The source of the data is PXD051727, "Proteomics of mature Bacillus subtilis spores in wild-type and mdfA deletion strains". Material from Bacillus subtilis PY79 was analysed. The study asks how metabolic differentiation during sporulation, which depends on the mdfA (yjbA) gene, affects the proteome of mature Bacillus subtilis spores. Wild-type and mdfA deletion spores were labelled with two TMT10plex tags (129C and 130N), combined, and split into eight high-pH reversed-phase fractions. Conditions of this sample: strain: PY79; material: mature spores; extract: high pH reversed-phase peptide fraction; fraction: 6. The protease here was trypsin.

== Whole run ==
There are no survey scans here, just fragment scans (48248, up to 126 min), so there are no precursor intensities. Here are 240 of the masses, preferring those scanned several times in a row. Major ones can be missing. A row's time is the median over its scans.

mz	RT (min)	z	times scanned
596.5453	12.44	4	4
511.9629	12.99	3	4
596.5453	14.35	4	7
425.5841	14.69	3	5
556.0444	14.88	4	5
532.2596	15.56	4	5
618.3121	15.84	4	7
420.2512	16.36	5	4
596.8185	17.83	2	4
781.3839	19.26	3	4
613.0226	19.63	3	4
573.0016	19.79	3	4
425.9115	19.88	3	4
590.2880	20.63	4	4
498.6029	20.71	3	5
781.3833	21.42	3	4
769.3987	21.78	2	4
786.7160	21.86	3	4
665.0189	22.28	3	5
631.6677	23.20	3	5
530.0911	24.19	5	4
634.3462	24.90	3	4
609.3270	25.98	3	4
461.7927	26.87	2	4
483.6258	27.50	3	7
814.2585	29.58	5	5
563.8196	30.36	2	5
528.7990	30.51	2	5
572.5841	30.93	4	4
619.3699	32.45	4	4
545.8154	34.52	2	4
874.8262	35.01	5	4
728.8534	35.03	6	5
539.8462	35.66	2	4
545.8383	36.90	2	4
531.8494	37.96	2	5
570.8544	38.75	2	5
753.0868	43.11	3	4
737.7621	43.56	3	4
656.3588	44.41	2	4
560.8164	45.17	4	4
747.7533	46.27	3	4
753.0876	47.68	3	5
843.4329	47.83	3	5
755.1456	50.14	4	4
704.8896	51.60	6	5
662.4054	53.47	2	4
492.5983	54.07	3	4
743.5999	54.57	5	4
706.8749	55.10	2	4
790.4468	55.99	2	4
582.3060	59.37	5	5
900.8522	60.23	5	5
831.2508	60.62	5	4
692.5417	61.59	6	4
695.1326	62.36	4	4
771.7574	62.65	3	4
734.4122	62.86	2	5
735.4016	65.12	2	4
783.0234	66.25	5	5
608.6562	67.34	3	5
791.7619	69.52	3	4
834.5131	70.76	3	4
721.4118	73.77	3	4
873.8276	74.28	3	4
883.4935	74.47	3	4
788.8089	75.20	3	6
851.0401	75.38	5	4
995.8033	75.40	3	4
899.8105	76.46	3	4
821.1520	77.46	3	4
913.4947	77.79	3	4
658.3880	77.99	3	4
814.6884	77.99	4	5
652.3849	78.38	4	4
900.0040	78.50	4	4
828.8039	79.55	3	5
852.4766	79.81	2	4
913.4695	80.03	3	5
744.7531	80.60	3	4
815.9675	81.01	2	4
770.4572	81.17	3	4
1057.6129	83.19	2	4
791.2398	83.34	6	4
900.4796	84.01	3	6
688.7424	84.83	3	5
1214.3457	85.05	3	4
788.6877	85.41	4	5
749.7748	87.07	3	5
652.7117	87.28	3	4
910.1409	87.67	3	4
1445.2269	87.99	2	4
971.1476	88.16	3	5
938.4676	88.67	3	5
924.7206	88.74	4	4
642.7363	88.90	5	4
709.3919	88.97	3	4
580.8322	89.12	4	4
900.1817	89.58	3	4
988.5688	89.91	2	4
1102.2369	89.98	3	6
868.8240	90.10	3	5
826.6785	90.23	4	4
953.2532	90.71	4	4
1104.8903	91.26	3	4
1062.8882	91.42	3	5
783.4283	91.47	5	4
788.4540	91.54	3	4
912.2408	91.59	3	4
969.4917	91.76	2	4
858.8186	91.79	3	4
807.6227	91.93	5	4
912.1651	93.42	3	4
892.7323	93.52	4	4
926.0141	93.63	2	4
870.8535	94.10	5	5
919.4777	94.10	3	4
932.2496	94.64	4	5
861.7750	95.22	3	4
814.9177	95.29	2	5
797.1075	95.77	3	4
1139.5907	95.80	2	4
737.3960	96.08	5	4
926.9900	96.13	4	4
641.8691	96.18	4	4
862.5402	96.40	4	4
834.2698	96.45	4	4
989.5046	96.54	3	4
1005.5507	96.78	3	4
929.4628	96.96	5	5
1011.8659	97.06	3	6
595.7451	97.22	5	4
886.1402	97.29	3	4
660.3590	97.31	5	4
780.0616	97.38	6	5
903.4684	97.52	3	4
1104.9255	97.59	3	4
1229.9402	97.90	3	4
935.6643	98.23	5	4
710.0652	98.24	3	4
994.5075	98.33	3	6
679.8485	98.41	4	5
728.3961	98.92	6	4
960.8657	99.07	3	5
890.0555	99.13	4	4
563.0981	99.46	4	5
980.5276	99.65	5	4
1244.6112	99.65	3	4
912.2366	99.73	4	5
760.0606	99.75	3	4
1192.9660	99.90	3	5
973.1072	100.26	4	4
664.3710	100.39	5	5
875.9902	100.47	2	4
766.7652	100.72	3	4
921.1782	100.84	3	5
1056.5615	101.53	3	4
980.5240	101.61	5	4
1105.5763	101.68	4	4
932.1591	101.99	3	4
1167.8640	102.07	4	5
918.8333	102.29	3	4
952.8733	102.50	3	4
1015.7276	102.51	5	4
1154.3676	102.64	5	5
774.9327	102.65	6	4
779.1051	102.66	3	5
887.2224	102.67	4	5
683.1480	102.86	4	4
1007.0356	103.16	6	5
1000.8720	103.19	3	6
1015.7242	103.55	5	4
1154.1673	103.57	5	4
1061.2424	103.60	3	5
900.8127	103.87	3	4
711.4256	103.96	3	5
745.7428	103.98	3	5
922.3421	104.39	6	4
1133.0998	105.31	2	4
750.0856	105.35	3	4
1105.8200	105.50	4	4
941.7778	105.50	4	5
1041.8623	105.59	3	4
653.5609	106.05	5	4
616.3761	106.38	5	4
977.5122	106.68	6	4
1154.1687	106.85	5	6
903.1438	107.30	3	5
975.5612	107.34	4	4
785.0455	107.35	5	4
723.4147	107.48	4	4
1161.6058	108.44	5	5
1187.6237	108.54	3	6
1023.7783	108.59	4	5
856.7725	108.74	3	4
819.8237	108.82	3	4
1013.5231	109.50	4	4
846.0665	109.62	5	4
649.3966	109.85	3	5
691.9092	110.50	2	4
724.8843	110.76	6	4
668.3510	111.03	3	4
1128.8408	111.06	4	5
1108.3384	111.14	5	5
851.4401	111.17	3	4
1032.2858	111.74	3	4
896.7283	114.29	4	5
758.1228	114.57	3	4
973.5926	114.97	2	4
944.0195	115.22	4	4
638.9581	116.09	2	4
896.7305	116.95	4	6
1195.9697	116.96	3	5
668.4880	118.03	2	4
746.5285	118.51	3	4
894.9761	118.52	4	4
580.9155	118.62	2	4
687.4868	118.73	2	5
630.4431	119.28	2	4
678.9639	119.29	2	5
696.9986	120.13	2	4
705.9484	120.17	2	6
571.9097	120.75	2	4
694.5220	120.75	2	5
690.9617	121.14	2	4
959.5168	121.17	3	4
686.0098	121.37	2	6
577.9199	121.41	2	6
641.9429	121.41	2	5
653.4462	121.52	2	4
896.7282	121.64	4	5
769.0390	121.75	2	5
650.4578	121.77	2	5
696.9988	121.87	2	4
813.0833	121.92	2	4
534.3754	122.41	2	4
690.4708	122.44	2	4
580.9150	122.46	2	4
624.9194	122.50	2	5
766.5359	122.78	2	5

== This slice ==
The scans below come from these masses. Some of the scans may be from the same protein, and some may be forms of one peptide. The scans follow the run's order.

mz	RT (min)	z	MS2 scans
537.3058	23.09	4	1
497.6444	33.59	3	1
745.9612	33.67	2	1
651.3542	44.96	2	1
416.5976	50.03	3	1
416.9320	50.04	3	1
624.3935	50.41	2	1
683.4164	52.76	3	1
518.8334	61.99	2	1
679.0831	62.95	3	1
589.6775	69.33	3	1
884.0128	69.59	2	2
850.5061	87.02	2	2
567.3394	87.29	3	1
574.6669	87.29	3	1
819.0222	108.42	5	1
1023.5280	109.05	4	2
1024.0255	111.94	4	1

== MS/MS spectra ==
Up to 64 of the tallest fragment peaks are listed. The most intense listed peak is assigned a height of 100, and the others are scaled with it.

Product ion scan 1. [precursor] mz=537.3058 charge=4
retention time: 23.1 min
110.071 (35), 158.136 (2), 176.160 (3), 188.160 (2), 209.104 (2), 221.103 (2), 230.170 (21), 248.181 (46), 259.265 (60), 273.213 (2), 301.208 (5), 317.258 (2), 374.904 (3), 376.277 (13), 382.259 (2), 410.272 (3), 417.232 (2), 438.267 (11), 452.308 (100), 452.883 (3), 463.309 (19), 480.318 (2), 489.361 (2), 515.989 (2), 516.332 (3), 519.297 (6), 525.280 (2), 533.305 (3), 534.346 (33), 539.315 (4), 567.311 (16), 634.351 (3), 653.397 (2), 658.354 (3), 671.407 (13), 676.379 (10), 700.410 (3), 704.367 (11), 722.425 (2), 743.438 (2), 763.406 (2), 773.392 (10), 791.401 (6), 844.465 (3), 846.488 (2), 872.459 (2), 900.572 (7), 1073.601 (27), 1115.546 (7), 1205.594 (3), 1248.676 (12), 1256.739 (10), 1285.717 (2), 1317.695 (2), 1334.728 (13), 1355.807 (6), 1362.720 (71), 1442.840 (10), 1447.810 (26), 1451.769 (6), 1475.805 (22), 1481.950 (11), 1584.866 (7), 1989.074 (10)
Candidates: no peptide assigned

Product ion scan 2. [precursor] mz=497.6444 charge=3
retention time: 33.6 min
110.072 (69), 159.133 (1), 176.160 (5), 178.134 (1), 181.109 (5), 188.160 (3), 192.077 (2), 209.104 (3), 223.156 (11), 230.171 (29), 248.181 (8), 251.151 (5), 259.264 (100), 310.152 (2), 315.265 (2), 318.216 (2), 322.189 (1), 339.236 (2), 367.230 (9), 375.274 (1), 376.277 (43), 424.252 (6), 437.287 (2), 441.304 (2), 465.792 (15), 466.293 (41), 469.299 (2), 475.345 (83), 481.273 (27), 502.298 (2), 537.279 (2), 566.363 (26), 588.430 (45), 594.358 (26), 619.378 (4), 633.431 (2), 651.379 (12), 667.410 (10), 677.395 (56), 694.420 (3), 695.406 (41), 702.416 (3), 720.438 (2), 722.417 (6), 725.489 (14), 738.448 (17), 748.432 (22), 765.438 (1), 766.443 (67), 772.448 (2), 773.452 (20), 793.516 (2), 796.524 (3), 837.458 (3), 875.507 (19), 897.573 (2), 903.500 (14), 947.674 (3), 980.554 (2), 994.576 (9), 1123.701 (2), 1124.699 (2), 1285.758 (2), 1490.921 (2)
Candidates:
#1 [TMT6plex]-HGGLTAHIVK[TMT6plex] (firm)
Peak annotations:
110.072	imm(H)
181.109	internal AH-CO
209.104	internal AH
223.156	internal HI-CO
230.171	cleaved tag
251.151	internal HI
310.152	internal TAH
322.189	internal AHI
339.236	a1
367.230	b1
376.277	y1
424.252	b2
475.345	y2
481.273	b3
566.363	a4
588.430	y3
594.358	b4
667.410	a5
677.395	b5-H2O
695.406	b5
725.489	y4
738.448	a6
748.432	b6-H2O
766.443	b6
796.524	y5
875.507	a7
897.573	y6
903.500	b7
1124.699	y9
1490.921	p

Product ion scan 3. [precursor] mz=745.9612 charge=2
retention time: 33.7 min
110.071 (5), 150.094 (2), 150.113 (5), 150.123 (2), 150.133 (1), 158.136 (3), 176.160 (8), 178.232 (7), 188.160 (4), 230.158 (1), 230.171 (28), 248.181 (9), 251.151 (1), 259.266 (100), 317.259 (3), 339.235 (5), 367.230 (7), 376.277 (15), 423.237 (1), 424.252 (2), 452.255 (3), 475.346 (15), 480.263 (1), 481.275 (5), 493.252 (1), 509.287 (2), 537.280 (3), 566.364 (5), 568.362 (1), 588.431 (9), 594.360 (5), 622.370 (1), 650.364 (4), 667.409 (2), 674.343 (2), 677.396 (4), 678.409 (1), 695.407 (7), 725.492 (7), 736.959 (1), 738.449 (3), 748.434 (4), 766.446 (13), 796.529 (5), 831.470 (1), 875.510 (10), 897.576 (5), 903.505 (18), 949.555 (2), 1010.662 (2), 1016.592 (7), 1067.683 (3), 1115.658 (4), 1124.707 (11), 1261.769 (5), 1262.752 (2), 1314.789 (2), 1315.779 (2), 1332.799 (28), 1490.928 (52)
Same neutral mass as scan 2, in a different charge state and at about the same time. The peaks in common include scan 2's b7, y1, y2, y3, y4, y5, y6 and y9.
Candidates:
#1 [TMT6plex]-HGGLTAHIVK[TMT6plex] (firm)
Peak annotations:
110.071	imm(H)
230.171	cleaved tag
339.235	a1
367.230	b1
376.277	y1
423.237	internal LTAH
424.252	b2
452.255	b7++
475.346	y2
481.275	b3
566.364	a4
588.431	y3
594.360	b4
667.409	a5
677.396	b5-H2O
695.407	b5
725.492	y4
736.959	p-H2O++
738.449	a6
748.434	b6-H2O
766.446	b6
796.529	y5
875.510	a7
897.576	y6
903.505	b7
1010.662	y7
1016.592	b8
1067.683	y8
1115.658	b9
1124.707	y9
1490.928	p

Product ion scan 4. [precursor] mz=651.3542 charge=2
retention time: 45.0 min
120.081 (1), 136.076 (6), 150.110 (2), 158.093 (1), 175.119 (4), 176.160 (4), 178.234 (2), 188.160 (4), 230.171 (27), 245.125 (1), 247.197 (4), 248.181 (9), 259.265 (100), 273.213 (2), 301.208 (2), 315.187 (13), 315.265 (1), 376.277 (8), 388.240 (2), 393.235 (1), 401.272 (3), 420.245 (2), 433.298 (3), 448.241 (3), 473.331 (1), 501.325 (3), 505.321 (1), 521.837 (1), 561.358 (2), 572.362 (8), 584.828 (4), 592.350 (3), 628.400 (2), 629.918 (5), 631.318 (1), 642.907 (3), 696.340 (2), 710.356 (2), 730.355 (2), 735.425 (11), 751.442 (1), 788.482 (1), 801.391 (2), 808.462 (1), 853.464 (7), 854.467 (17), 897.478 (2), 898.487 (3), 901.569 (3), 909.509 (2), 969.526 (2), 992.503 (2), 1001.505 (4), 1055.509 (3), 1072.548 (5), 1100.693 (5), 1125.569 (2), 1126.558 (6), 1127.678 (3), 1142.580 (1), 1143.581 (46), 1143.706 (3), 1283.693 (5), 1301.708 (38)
Candidates:
#1 [TMT6plex]-ASLAYYAASR (good)
Peak annotations:
136.076	imm(Y)
158.093	y1-NH3
175.119	y1
230.171	cleaved tag
245.125	y2-NH3
273.213	a1
301.208	b1
388.240	b2
473.331	a3
501.325	b3
572.362	b4
730.355	y6
735.425	b5
801.391	y7
898.487	b6
969.526	b7
1001.505	y9
1301.708	p

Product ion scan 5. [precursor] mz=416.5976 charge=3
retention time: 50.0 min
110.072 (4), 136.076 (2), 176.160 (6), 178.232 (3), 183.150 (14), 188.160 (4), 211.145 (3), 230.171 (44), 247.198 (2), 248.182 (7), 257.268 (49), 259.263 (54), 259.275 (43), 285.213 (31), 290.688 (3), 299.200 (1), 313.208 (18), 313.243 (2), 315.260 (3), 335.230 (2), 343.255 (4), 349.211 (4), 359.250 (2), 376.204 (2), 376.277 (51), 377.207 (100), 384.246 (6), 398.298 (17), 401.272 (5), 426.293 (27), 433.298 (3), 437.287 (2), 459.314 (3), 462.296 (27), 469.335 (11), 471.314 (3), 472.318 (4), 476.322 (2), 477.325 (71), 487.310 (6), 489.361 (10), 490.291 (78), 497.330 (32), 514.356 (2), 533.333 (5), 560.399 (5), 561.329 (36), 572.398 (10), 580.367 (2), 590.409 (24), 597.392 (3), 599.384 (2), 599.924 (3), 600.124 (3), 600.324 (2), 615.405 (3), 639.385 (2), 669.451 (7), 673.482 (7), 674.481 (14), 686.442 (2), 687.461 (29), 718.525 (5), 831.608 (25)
Candidates:
#1 [TMT6plex]-M[Oxidation]LAPLTK[TMT6plex] (firm)
Peak annotations:
183.150	internal PL-CO
211.145	internal PL
230.171	cleaved tag
335.230	y4-H2O++
349.211	a1
359.250	y1-NH3
376.277	y1
377.207	b1
426.293	b2-CH4SO
459.314	y2-H2O
462.296	a2
477.325	y2
490.291	b2
497.330	b3-CH4SO
533.333	a3
561.329	b3
572.398	y3-H2O
590.409	y3
669.451	y4-H2O
687.461	y4

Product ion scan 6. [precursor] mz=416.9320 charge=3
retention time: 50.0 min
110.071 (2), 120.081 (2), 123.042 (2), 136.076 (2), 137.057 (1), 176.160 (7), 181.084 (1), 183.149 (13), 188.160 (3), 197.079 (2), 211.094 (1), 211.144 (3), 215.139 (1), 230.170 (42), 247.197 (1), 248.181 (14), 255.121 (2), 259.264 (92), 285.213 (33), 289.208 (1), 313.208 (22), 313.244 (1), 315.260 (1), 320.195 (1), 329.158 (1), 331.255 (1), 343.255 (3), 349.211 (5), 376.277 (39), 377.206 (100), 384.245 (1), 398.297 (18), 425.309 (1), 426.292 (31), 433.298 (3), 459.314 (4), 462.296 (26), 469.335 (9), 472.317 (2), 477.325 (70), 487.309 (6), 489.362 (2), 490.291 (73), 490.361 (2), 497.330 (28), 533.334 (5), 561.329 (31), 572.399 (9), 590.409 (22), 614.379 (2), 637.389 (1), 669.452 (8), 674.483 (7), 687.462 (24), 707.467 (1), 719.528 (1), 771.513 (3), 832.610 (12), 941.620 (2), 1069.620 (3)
Candidates:
#1 [TMT6plex]-M[Oxidation]LAPLTK[TMT6plex] with an M+1 precursor (firm)
Peak annotations:
183.149	internal PL-CO
211.144	internal PL
215.139	internal LT
230.170	cleaved tag
349.211	a1
376.277	y1
377.206	b1
426.292	b2-CH4SO
459.314	y2-H2O
462.296	a2
477.325	y2
490.291	b2
497.330	b3-CH4SO
533.334	a3
561.329	b3
572.399	y3-H2O
590.409	y3
669.452	y4-H2O
687.462	y4
707.467	b5-CH4SO

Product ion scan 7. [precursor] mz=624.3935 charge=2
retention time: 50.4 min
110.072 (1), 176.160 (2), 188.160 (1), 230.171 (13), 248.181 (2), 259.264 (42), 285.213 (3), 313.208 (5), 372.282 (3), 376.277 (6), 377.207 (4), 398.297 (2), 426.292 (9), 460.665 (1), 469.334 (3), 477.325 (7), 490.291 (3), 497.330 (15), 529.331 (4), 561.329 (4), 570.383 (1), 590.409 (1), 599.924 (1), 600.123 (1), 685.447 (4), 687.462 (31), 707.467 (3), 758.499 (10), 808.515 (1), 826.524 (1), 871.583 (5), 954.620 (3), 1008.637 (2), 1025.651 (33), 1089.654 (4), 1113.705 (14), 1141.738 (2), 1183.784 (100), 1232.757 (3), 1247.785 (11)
Same neutral mass as scan 5, in a different charge state and at about the same time. Shared peaks include scan 5's b1, b2, b3, y1, y2, y3 and y4.
Candidates:
#1 [TMT6plex]-M[Oxidation]LAPLTK[TMT6plex] (firm)
Peak annotations:
230.171	cleaved tag
376.277	y1
377.207	b1
426.292	b2-CH4SO
477.325	y2
490.291	b2
497.330	b3-CH4SO
561.329	b3
590.409	y3
687.462	y4
707.467	b5-CH4SO
758.499	y5
808.515	b6-CH4SO
871.583	y6
1247.785	p

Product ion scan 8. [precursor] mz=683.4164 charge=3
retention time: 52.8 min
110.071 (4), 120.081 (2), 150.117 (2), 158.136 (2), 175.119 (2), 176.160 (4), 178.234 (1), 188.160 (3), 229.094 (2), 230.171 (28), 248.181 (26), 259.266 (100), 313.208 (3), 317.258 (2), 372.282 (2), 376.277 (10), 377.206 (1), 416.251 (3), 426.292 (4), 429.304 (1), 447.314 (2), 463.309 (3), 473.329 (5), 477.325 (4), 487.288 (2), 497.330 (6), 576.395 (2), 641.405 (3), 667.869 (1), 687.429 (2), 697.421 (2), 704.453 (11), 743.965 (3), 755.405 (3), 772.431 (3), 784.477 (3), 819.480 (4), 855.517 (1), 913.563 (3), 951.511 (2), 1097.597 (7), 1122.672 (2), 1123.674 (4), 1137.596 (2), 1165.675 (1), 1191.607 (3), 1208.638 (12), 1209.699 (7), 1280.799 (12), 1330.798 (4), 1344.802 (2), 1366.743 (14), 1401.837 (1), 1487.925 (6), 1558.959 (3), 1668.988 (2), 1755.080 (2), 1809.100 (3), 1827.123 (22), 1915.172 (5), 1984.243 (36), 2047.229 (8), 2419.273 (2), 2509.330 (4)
Compared with scan 7, this peptide measures about 800.45 Da heavier. Recurring here: that scan's b1, y1 and y2. Shifted by that mass: that scan's y4 to 1487.925 (y9 here), y5 to 1558.959 (y10 here).
Candidates:
#1 [TMT6plex]-M[Oxidation]LAPLTK[TMT6plex]DQVTK[TMT6plex] (good)
Peak annotations:
230.171	cleaved tag
376.277	y1
377.206	b1
426.292	b2-CH4SO
477.325	y2
497.330	b3-CH4SO
576.395	y3
687.429	y4-NH3
704.453	y4
819.480	y5
1280.799	b8-CH4SO
1344.802	b8
1487.925	y9
1558.959	y10

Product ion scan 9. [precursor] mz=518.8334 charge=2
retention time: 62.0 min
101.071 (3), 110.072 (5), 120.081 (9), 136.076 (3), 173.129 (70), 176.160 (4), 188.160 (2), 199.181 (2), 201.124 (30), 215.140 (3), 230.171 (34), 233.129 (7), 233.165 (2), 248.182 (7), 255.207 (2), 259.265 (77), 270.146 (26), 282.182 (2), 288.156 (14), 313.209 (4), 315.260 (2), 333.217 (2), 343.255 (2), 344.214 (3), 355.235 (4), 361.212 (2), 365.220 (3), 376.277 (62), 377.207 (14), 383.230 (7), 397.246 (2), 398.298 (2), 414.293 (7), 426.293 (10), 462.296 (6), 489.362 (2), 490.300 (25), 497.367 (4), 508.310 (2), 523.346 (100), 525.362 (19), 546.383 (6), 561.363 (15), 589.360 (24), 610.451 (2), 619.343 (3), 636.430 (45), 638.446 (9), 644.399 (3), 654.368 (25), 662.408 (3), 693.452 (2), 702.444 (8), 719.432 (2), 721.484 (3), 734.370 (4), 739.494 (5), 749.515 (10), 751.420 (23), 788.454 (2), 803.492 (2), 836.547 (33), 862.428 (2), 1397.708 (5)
Candidates:
#1 TVSLIFK[TMT6plex] (firm)
Peak annotations:
120.081	imm(F)
173.129	a2
201.124	b2
230.171	cleaved tag
270.146	b3-H2O
288.156	b3
376.277	y1
383.230	b4-H2O
523.346	y2
636.430	y3
749.515	y4
836.547	y5

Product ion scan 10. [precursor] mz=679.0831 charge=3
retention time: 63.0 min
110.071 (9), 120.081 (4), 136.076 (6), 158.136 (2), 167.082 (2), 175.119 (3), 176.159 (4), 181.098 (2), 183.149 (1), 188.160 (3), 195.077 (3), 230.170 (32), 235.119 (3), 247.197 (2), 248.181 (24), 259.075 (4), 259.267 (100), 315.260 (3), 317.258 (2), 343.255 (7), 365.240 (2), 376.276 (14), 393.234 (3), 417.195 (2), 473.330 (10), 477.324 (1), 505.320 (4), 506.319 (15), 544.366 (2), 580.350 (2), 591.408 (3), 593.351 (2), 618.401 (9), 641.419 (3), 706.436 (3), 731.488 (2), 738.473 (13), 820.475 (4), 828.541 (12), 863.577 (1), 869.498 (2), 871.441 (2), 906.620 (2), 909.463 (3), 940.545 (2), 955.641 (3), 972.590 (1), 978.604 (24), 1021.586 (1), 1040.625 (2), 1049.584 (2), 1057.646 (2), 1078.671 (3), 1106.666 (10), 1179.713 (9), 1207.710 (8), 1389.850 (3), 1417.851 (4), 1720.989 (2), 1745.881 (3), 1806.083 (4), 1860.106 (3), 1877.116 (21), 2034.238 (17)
Candidates:
#1 [TMT6plex]-YLK[TMT6plex]DQTPLLEK[TMT6plex] (firm)
Peak annotations:
136.076	imm(Y)
230.170	cleaved tag
365.240	a1
376.276	y1
393.234	b1
505.320	y2
506.319	b2
618.401	y3
731.488	y4
828.541	y5
863.577	b3
978.604	b4
1040.625	y7-NH3
1057.646	y7
1078.671	a5
1106.666	b5
1179.713	a6
1207.710	b6
1389.850	a8
1417.851	b8

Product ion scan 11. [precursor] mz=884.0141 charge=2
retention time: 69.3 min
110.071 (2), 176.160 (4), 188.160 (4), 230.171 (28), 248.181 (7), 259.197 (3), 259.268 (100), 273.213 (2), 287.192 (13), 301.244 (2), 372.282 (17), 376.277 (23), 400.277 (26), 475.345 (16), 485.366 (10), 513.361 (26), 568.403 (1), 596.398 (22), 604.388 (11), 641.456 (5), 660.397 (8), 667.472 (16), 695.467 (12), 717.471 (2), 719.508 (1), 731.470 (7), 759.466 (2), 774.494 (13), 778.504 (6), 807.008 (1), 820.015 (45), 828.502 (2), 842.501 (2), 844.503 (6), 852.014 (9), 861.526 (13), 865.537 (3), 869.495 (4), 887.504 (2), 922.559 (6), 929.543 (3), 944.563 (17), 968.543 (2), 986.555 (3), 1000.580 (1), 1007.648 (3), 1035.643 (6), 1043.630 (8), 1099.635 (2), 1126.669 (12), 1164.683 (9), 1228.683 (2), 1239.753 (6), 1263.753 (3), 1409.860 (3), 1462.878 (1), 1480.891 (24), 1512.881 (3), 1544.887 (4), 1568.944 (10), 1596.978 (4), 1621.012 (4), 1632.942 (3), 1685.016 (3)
Candidates:
#1 [TMT6plex]-GLLM[Oxidation]VM[Oxidation]SGIEVK[TMT6plex] (firm)
Peak annotations:
230.171	cleaved tag
259.197	a1
287.192	b1
372.282	a2
376.277	y1
400.277	b2
475.345	y2
485.366	a3
513.361	b3
596.398	b4-CH4SO
604.388	y3
660.397	b4
695.467	b5-CH4SO
717.471	y4
731.470	a5
759.466	b5
774.494	y5
842.501	b6-CH4SO
844.503	y6-NH3
852.014	p-CH4SO++
861.526	y6
944.563	y7-CH4SO
986.555	b8-CH4SO
1043.630	y8-CH4SO
1099.635	b9-CH4SO
1228.683	b10-CH4SO

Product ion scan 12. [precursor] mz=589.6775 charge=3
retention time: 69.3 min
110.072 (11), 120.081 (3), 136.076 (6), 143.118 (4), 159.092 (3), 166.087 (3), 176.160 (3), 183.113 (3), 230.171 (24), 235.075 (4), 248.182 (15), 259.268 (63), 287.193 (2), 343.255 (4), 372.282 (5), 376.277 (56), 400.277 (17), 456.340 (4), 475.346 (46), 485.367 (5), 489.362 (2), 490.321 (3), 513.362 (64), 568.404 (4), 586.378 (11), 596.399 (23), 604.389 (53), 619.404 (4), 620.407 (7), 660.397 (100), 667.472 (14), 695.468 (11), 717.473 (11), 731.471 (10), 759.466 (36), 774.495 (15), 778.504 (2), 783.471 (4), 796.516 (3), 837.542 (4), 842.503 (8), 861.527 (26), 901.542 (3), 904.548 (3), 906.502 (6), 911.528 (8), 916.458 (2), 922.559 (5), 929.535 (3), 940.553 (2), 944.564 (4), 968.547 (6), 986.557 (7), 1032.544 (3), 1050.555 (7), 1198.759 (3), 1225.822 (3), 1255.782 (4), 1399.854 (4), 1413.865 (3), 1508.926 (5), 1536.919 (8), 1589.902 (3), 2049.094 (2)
The same neutral mass as scan 11, in a different charge state and at about the same time. Shared peaks include scan 11's b4, b5, y1, y2, y3, y4, y5 and y6.
Candidates:
#1 [TMT6plex]-GLLM[Oxidation]VM[Oxidation]SGIEVK[TMT6plex] (firm)
Peak annotations:
230.171	cleaved tag
235.075	internal M[Oxidation]S
287.193	b1
372.282	a2
376.277	y1
400.277	b2
475.346	y2
485.367	a3
513.362	b3
586.378	y3-H2O
596.399	b4-CH4SO
604.389	y3
660.397	b4
695.468	b5-CH4SO
717.473	y4
731.471	a5
759.466	b5
774.495	y5
842.503	b6-CH4SO
861.527	y6
906.502	b6
929.535	b7-CH4SO
944.564	y7-CH4SO
986.557	b8-CH4SO
1032.544	b8-H2O
1050.555	b8

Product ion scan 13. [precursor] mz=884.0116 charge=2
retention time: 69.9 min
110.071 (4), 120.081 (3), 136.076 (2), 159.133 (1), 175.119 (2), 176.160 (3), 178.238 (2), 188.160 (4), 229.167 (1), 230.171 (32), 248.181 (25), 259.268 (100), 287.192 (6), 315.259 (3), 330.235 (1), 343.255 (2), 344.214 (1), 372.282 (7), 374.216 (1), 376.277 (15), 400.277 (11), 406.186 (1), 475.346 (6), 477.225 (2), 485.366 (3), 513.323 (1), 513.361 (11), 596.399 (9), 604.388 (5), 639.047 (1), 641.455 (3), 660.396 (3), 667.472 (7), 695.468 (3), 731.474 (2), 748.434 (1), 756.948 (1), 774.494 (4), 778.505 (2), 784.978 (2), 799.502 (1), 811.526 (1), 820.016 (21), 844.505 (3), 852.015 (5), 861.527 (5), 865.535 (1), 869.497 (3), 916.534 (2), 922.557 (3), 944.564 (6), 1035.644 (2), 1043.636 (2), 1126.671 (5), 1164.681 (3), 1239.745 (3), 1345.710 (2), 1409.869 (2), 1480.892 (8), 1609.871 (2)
Same neutral mass as scan 12, in a different charge state. Recurring here: that scan's b2, b3, b4, y1, y2, y3, y5 and y6.
Candidates:
#1 [TMT6plex]-GLLM[Oxidation]VM[Oxidation]SGIEVK[TMT6plex] (firm)
Peak annotations:
230.171	cleaved tag
287.192	b1
372.282	a2
376.277	y1
400.277	b2
475.346	y2
485.366	a3
513.361	b3
596.399	b4-CH4SO
604.388	y3
660.396	b4
695.468	b5-CH4SO
774.494	y5
844.505	y6-NH3
852.015	p-CH4SO++
861.527	y6
944.564	y7-CH4SO
1043.636	y8-CH4SO

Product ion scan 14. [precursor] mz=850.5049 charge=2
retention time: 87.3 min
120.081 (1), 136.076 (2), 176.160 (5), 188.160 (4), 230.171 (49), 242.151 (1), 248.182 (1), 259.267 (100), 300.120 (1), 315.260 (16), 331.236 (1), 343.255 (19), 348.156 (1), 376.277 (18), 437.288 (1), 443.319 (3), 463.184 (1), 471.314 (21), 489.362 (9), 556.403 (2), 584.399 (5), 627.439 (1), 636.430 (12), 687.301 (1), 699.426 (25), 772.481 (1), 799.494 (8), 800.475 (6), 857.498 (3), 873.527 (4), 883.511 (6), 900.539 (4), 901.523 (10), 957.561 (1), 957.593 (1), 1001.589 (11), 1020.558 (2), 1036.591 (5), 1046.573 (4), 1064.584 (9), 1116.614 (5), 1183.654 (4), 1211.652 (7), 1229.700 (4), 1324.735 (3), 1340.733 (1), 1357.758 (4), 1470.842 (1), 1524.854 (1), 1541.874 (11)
Candidates:
#1 [TMT6plex]-IQLDTTYFLK[TMT6plex] (firm)
Peak annotations:
120.081	imm(F)
136.076	imm(Y)
230.171	cleaved tag
242.151	internal QL
315.260	a1
343.255	b1
376.277	y1
443.319	a2
471.314	b2
489.362	y2
556.403	a3
584.399	b3
636.430	y3
699.426	b4
772.481	a5
799.494	y4
800.475	b5
873.527	a6
883.511	b6-H2O
900.539	y5
901.523	b6
1001.589	y6
1036.591	a7
1046.573	b7-H2O
1064.584	b7
1116.614	y7
1183.654	a8
1211.652	b8
1229.700	y8
1324.735	b9
1340.733	y9-NH3
1357.758	y9

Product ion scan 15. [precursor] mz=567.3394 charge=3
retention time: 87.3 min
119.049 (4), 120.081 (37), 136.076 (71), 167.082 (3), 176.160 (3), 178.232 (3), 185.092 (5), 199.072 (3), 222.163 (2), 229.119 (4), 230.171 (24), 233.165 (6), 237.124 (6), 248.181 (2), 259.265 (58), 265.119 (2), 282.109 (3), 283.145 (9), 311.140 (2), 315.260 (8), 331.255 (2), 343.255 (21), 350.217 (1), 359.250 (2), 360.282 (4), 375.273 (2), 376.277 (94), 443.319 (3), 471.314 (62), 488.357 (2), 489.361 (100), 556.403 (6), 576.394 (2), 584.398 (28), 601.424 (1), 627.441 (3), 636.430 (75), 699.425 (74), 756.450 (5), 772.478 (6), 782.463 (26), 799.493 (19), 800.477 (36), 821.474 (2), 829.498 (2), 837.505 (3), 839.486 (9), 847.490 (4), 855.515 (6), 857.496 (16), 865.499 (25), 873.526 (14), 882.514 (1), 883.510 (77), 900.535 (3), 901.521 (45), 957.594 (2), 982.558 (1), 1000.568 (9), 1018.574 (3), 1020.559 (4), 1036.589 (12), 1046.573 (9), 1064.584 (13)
The same neutral mass as scan 14, in a different charge state and at about the same time. The peaks in common include scan 14's b5, b6, b7, y1, y2, y3, y4 and y5.
Candidates:
#1 [TMT6plex]-IQLDTTYFLK[TMT6plex] (firm)
Peak annotations:
120.081	imm(F)
136.076	imm(Y)
229.119	internal LD
230.171	cleaved tag
237.124	internal TY-CO
265.119	internal TY
283.145	internal YF-CO
311.140	internal YF
315.260	a1
343.255	b1
359.250	y1-NH3
376.277	y1
443.319	a2
471.314	b2
489.361	y2
556.403	a3
584.398	b3
636.430	y3
699.425	b4
772.478	a5
782.463	b5-H2O
799.493	y4
800.477	b5
873.526	a6
883.510	b6-H2O
900.535	y5
901.521	b6
1036.589	a7
1046.573	b7-H2O
1064.584	b7

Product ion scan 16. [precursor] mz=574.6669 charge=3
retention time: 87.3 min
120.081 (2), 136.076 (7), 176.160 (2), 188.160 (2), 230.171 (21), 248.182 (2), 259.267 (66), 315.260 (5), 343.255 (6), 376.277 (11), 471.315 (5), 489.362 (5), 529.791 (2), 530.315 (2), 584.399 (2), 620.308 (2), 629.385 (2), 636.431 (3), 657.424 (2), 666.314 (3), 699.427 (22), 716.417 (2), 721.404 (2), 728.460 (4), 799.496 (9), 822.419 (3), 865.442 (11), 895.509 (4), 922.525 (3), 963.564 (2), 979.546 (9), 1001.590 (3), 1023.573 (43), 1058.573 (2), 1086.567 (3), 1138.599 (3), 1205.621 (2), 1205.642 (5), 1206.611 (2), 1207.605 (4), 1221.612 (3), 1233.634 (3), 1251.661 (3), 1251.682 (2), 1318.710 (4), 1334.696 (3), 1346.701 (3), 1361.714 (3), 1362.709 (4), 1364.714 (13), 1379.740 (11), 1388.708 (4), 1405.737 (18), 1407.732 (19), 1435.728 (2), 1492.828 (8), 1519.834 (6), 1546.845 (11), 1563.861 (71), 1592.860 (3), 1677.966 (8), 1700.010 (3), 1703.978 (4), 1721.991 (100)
Relative to scan 15, the neutral mass is about 21.98 Da heavier. Shared peaks include scan 15's b1, b2, b3, y1, y2, y3 and y4. Moved by the same mass: scan 15's b4 to 721.404, b7 to 1086.567.
Candidates:
#1 [TMT6plex]-IQLDTTYFLK[TMT6plex] and a sodium ion in place of a proton (+21.982 Da), position not fixed by the fragments (good)
Peak annotations:
120.081	imm(F)
136.076	imm(Y)
230.171	cleaved tag
315.260	a1
343.255	b1
376.277	y1
471.315	b2
489.362	y2
584.399	b3
636.431	y3
721.404	b4
799.496	y4
1001.590	y6
1058.573	a7
1086.567	b7
1138.599	y7
1205.642	a8
1233.634	b8
1251.682	y8
1362.709	y9-NH3
1379.740	y9
1721.991	p

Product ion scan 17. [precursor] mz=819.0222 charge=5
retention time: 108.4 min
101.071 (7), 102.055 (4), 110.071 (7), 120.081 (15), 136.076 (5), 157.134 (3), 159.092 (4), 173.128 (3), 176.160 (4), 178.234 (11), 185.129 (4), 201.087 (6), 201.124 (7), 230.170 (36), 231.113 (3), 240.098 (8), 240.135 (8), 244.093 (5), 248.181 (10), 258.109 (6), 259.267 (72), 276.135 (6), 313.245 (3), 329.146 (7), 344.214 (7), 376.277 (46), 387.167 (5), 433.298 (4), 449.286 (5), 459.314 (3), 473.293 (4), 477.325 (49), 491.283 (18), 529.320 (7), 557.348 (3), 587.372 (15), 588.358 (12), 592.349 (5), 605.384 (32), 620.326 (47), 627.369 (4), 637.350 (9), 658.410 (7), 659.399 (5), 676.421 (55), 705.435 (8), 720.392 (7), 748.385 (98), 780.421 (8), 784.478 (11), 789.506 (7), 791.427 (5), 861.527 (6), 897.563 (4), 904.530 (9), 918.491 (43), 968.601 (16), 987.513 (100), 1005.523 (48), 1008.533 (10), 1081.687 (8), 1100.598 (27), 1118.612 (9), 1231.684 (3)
Candidates:
#1 [TMT6plex]-NFEQAVSIIAEQFQAM[Oxidation]K[TMT6plex]NGDFSEQDIAQTK[TMT6plex] (good)
Peak annotations:
101.071	imm(Q)
102.055	imm(E)
120.081	imm(F)
157.134	internal IA-CO
173.128	internal SI-CO
185.129	internal IA
201.087	internal AE
201.124	internal SI
230.170	cleaved tag
240.098	internal EQ-H2O
244.093	internal QD
258.109	internal EQ
276.135	internal QF
329.146	internal EQA
344.214	b1
376.277	y1
459.314	y2-H2O
477.325	y2
491.283	b2
587.372	y3-H2O
588.358	y3-NH3
605.384	y3
620.326	b3
658.410	y4-H2O
659.399	y4-NH3
676.421	y4
720.392	a4
748.385	b4
789.506	y5
904.530	y6
918.491	b6
987.513	b7-H2O
1005.523	b7
1100.598	b8-H2O
1118.612	b8
1231.684	b9

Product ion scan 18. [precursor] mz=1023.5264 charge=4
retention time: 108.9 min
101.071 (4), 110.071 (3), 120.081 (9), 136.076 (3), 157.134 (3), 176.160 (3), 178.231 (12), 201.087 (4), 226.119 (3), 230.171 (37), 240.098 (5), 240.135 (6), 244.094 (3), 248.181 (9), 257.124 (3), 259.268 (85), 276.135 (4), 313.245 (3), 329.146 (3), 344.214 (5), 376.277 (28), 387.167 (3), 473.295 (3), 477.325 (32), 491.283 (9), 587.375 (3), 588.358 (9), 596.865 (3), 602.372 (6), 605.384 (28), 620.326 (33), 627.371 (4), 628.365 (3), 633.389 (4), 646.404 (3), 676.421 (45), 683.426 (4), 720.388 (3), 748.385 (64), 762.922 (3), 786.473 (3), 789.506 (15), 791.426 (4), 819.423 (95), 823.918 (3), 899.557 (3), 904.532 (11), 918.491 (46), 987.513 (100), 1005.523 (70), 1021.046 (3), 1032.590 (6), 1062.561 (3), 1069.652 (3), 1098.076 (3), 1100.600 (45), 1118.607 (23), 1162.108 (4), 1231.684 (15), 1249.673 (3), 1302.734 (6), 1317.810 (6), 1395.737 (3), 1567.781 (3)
Same neutral mass as scan 17, at another charge and at about the same time. Shared peaks include scan 17's b8, b9, y1, y2, y3, y4, y5 and y6.
Candidates:
#1 [TMT6plex]-NFEQAVSIIAEQFQAM[Oxidation]K[TMT6plex]NGDFSEQDIAQTK[TMT6plex] (firm)
Peak annotations:
101.071	imm(Q)
120.081	imm(F)
201.087	internal AE
230.171	cleaved tag
244.094	internal QD
276.135	internal QF
329.146	internal EQA
344.214	b1
376.277	y1
477.325	y2
491.283	b2
587.375	y3-H2O
588.358	y3-NH3
605.384	y3
620.326	b3
676.421	y4
720.388	a4
748.385	b4
789.506	y5
791.426	a5
819.423	b5
904.532	y6
918.491	b6
987.513	b7-H2O
1005.523	b7
1032.590	y7
1100.600	b8-H2O
1118.607	b8
1231.684	b9
1302.734	b10
1395.737	y10
1567.781	y12

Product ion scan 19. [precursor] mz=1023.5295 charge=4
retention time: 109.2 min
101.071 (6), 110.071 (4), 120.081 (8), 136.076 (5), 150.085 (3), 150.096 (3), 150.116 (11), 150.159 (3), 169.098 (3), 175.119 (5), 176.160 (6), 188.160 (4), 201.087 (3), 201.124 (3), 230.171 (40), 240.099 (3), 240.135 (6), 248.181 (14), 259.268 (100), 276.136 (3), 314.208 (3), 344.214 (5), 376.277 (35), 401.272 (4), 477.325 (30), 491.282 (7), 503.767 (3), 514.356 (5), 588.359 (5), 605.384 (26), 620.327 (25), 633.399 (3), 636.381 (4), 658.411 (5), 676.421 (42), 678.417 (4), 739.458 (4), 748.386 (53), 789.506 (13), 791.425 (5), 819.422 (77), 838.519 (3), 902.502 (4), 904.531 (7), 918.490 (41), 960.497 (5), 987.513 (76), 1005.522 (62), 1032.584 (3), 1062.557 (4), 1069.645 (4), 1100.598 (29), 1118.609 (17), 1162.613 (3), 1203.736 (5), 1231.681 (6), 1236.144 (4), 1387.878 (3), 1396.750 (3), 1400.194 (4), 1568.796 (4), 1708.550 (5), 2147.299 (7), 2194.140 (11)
The same precursor as scan 18 and at about the same time. Recurring here: scan 18's b9, y1, y2, y3, y4, y5, y6 and y7.
Candidates:
#1 [TMT6plex]-NFEQAVSIIAEQFQAM[Oxidation]K[TMT6plex]NGDFSEQDIAQTK[TMT6plex] (firm)
Peak annotations:
101.071	imm(Q)
120.081	imm(F)
201.087	internal AE
201.124	internal SI
230.171	cleaved tag
276.136	internal QF
314.208	internal SII
344.214	b1
376.277	y1
477.325	y2
491.282	b2
588.359	y3-NH3
605.384	y3
620.327	b3
658.411	y4-H2O
676.421	y4
748.386	b4
789.506	y5
791.425	a5
819.422	b5
904.531	y6
918.490	b6
987.513	b7-H2O
1005.522	b7
1032.584	y7
1100.598	b8-H2O
1118.609	b8
1231.681	b9

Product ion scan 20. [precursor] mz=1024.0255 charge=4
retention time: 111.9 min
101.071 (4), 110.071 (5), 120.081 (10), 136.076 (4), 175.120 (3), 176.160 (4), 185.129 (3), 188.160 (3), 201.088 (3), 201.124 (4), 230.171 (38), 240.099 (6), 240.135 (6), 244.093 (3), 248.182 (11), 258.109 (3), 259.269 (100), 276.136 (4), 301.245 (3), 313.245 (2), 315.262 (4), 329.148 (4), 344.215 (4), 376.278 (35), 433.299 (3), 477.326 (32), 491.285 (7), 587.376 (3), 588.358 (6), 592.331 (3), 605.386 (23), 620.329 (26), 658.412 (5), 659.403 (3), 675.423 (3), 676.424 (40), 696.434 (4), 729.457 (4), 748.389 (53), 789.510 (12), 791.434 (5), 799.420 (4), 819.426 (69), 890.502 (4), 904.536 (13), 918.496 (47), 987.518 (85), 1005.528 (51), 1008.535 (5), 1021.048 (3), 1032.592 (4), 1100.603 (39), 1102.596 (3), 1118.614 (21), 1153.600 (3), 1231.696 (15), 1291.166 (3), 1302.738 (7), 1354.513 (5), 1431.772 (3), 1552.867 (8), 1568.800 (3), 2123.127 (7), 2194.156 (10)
Candidates:
#1 [TMT6plex]-NFEQAVSIIAEQFQAM[Oxidation]K[TMT6plex]N[Deamidated]GDFSEQDIAQTK[TMT6plex] with an M+1 precursor (fair)
Peak annotations:
101.071	imm(Q)
120.081	imm(F)
185.129	internal IA
201.088	internal AE
201.124	internal SI
230.171	cleaved tag
240.099	internal EQ-H2O
244.093	internal QD
258.109	internal EQ
276.136	internal QF
329.148	internal EQA
344.215	b1
376.278	y1
477.326	y2
491.285	b2
587.376	y3-H2O
588.358	y3-NH3
592.331	a3
605.386	y3
620.329	b3
658.412	y4-H2O
659.403	y4-NH3
676.424	y4
748.389	b4
789.510	y5
791.434	a5
819.426	b5
890.502	a6
904.536	y6
918.496	b6
987.518	b7-H2O
1005.528	b7
1032.592	y7
1100.603	b8-H2O
1118.614	b8
1231.696	b9
1302.738	b10
1431.772	b11
2123.127	y15-CH4SO
2194.156	y16-CH4SO

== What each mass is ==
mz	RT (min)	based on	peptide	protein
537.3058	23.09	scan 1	unlabelled	-
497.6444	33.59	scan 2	[TMT6plex]-HGGLTAHIVK[TMT6plex]	ymfF
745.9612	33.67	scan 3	[TMT6plex]-HGGLTAHIVK[TMT6plex]	ymfF
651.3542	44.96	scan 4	[TMT6plex]-ASLAYYAASR	ymfF
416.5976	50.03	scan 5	[TMT6plex]-M[Oxidation]LAPLTK[TMT6plex]	ymfF
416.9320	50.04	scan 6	[TMT6plex]-M[Oxidation]LAPLTK[TMT6plex] with an M+1 precursor	ymfF
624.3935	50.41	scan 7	[TMT6plex]-M[Oxidation]LAPLTK[TMT6plex]	ymfF
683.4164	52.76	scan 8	[TMT6plex]-M[Oxidation]LAPLTK[TMT6plex]DQVTK[TMT6plex]	ymfF
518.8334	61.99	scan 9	TVSLIFK[TMT6plex]	ymfF
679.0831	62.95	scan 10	[TMT6plex]-YLK[TMT6plex]DQTPLLEK[TMT6plex]	ymfF
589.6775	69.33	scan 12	[TMT6plex]-GLLM[Oxidation]VM[Oxidation]SGIEVK[TMT6plex]	ymfF
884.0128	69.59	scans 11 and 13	[TMT6plex]-GLLM[Oxidation]VM[Oxidation]SGIEVK[TMT6plex]	ymfF
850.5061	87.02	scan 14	[TMT6plex]-IQLDTTYFLK[TMT6plex]	ymfF
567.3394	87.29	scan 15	[TMT6plex]-IQLDTTYFLK[TMT6plex]	ymfF
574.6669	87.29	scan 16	[TMT6plex]-IQLDTTYFLK[TMT6plex], carrying a sodium ion in place of a proton (+21.982 Da) at an undetermined site	ymfF
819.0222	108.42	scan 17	[TMT6plex]-NFEQAVSIIAEQFQAM[Oxidation]K[TMT6plex]NGDFSEQDIAQTK[TMT6plex]	ymfF
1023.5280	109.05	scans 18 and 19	[TMT6plex]-NFEQAVSIIAEQFQAM[Oxidation]K[TMT6plex]NGDFSEQDIAQTK[TMT6plex]	ymfF
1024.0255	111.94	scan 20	[TMT6plex]-NFEQAVSIIAEQFQAM[Oxidation]K[TMT6plex]N[Deamidated]GDFSEQDIAQTK[TMT6plex] with an M+1 precursor (uncertain)	ymfF, if the peptide is right

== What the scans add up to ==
- Scans 2, 3, 4, 5, 6, 7, 8, 9, 10, 11, 12, 13, 14, 15, 16, 17, 18 and 19: 9 peptides of Probable inactive metalloprotease YmfF (ymfF, O31764). These scans cover residues 11-20, 26-44, 101-111, 300-309, 315-356 and 411-420 of its 426 residues. Scan 20 may belong here too.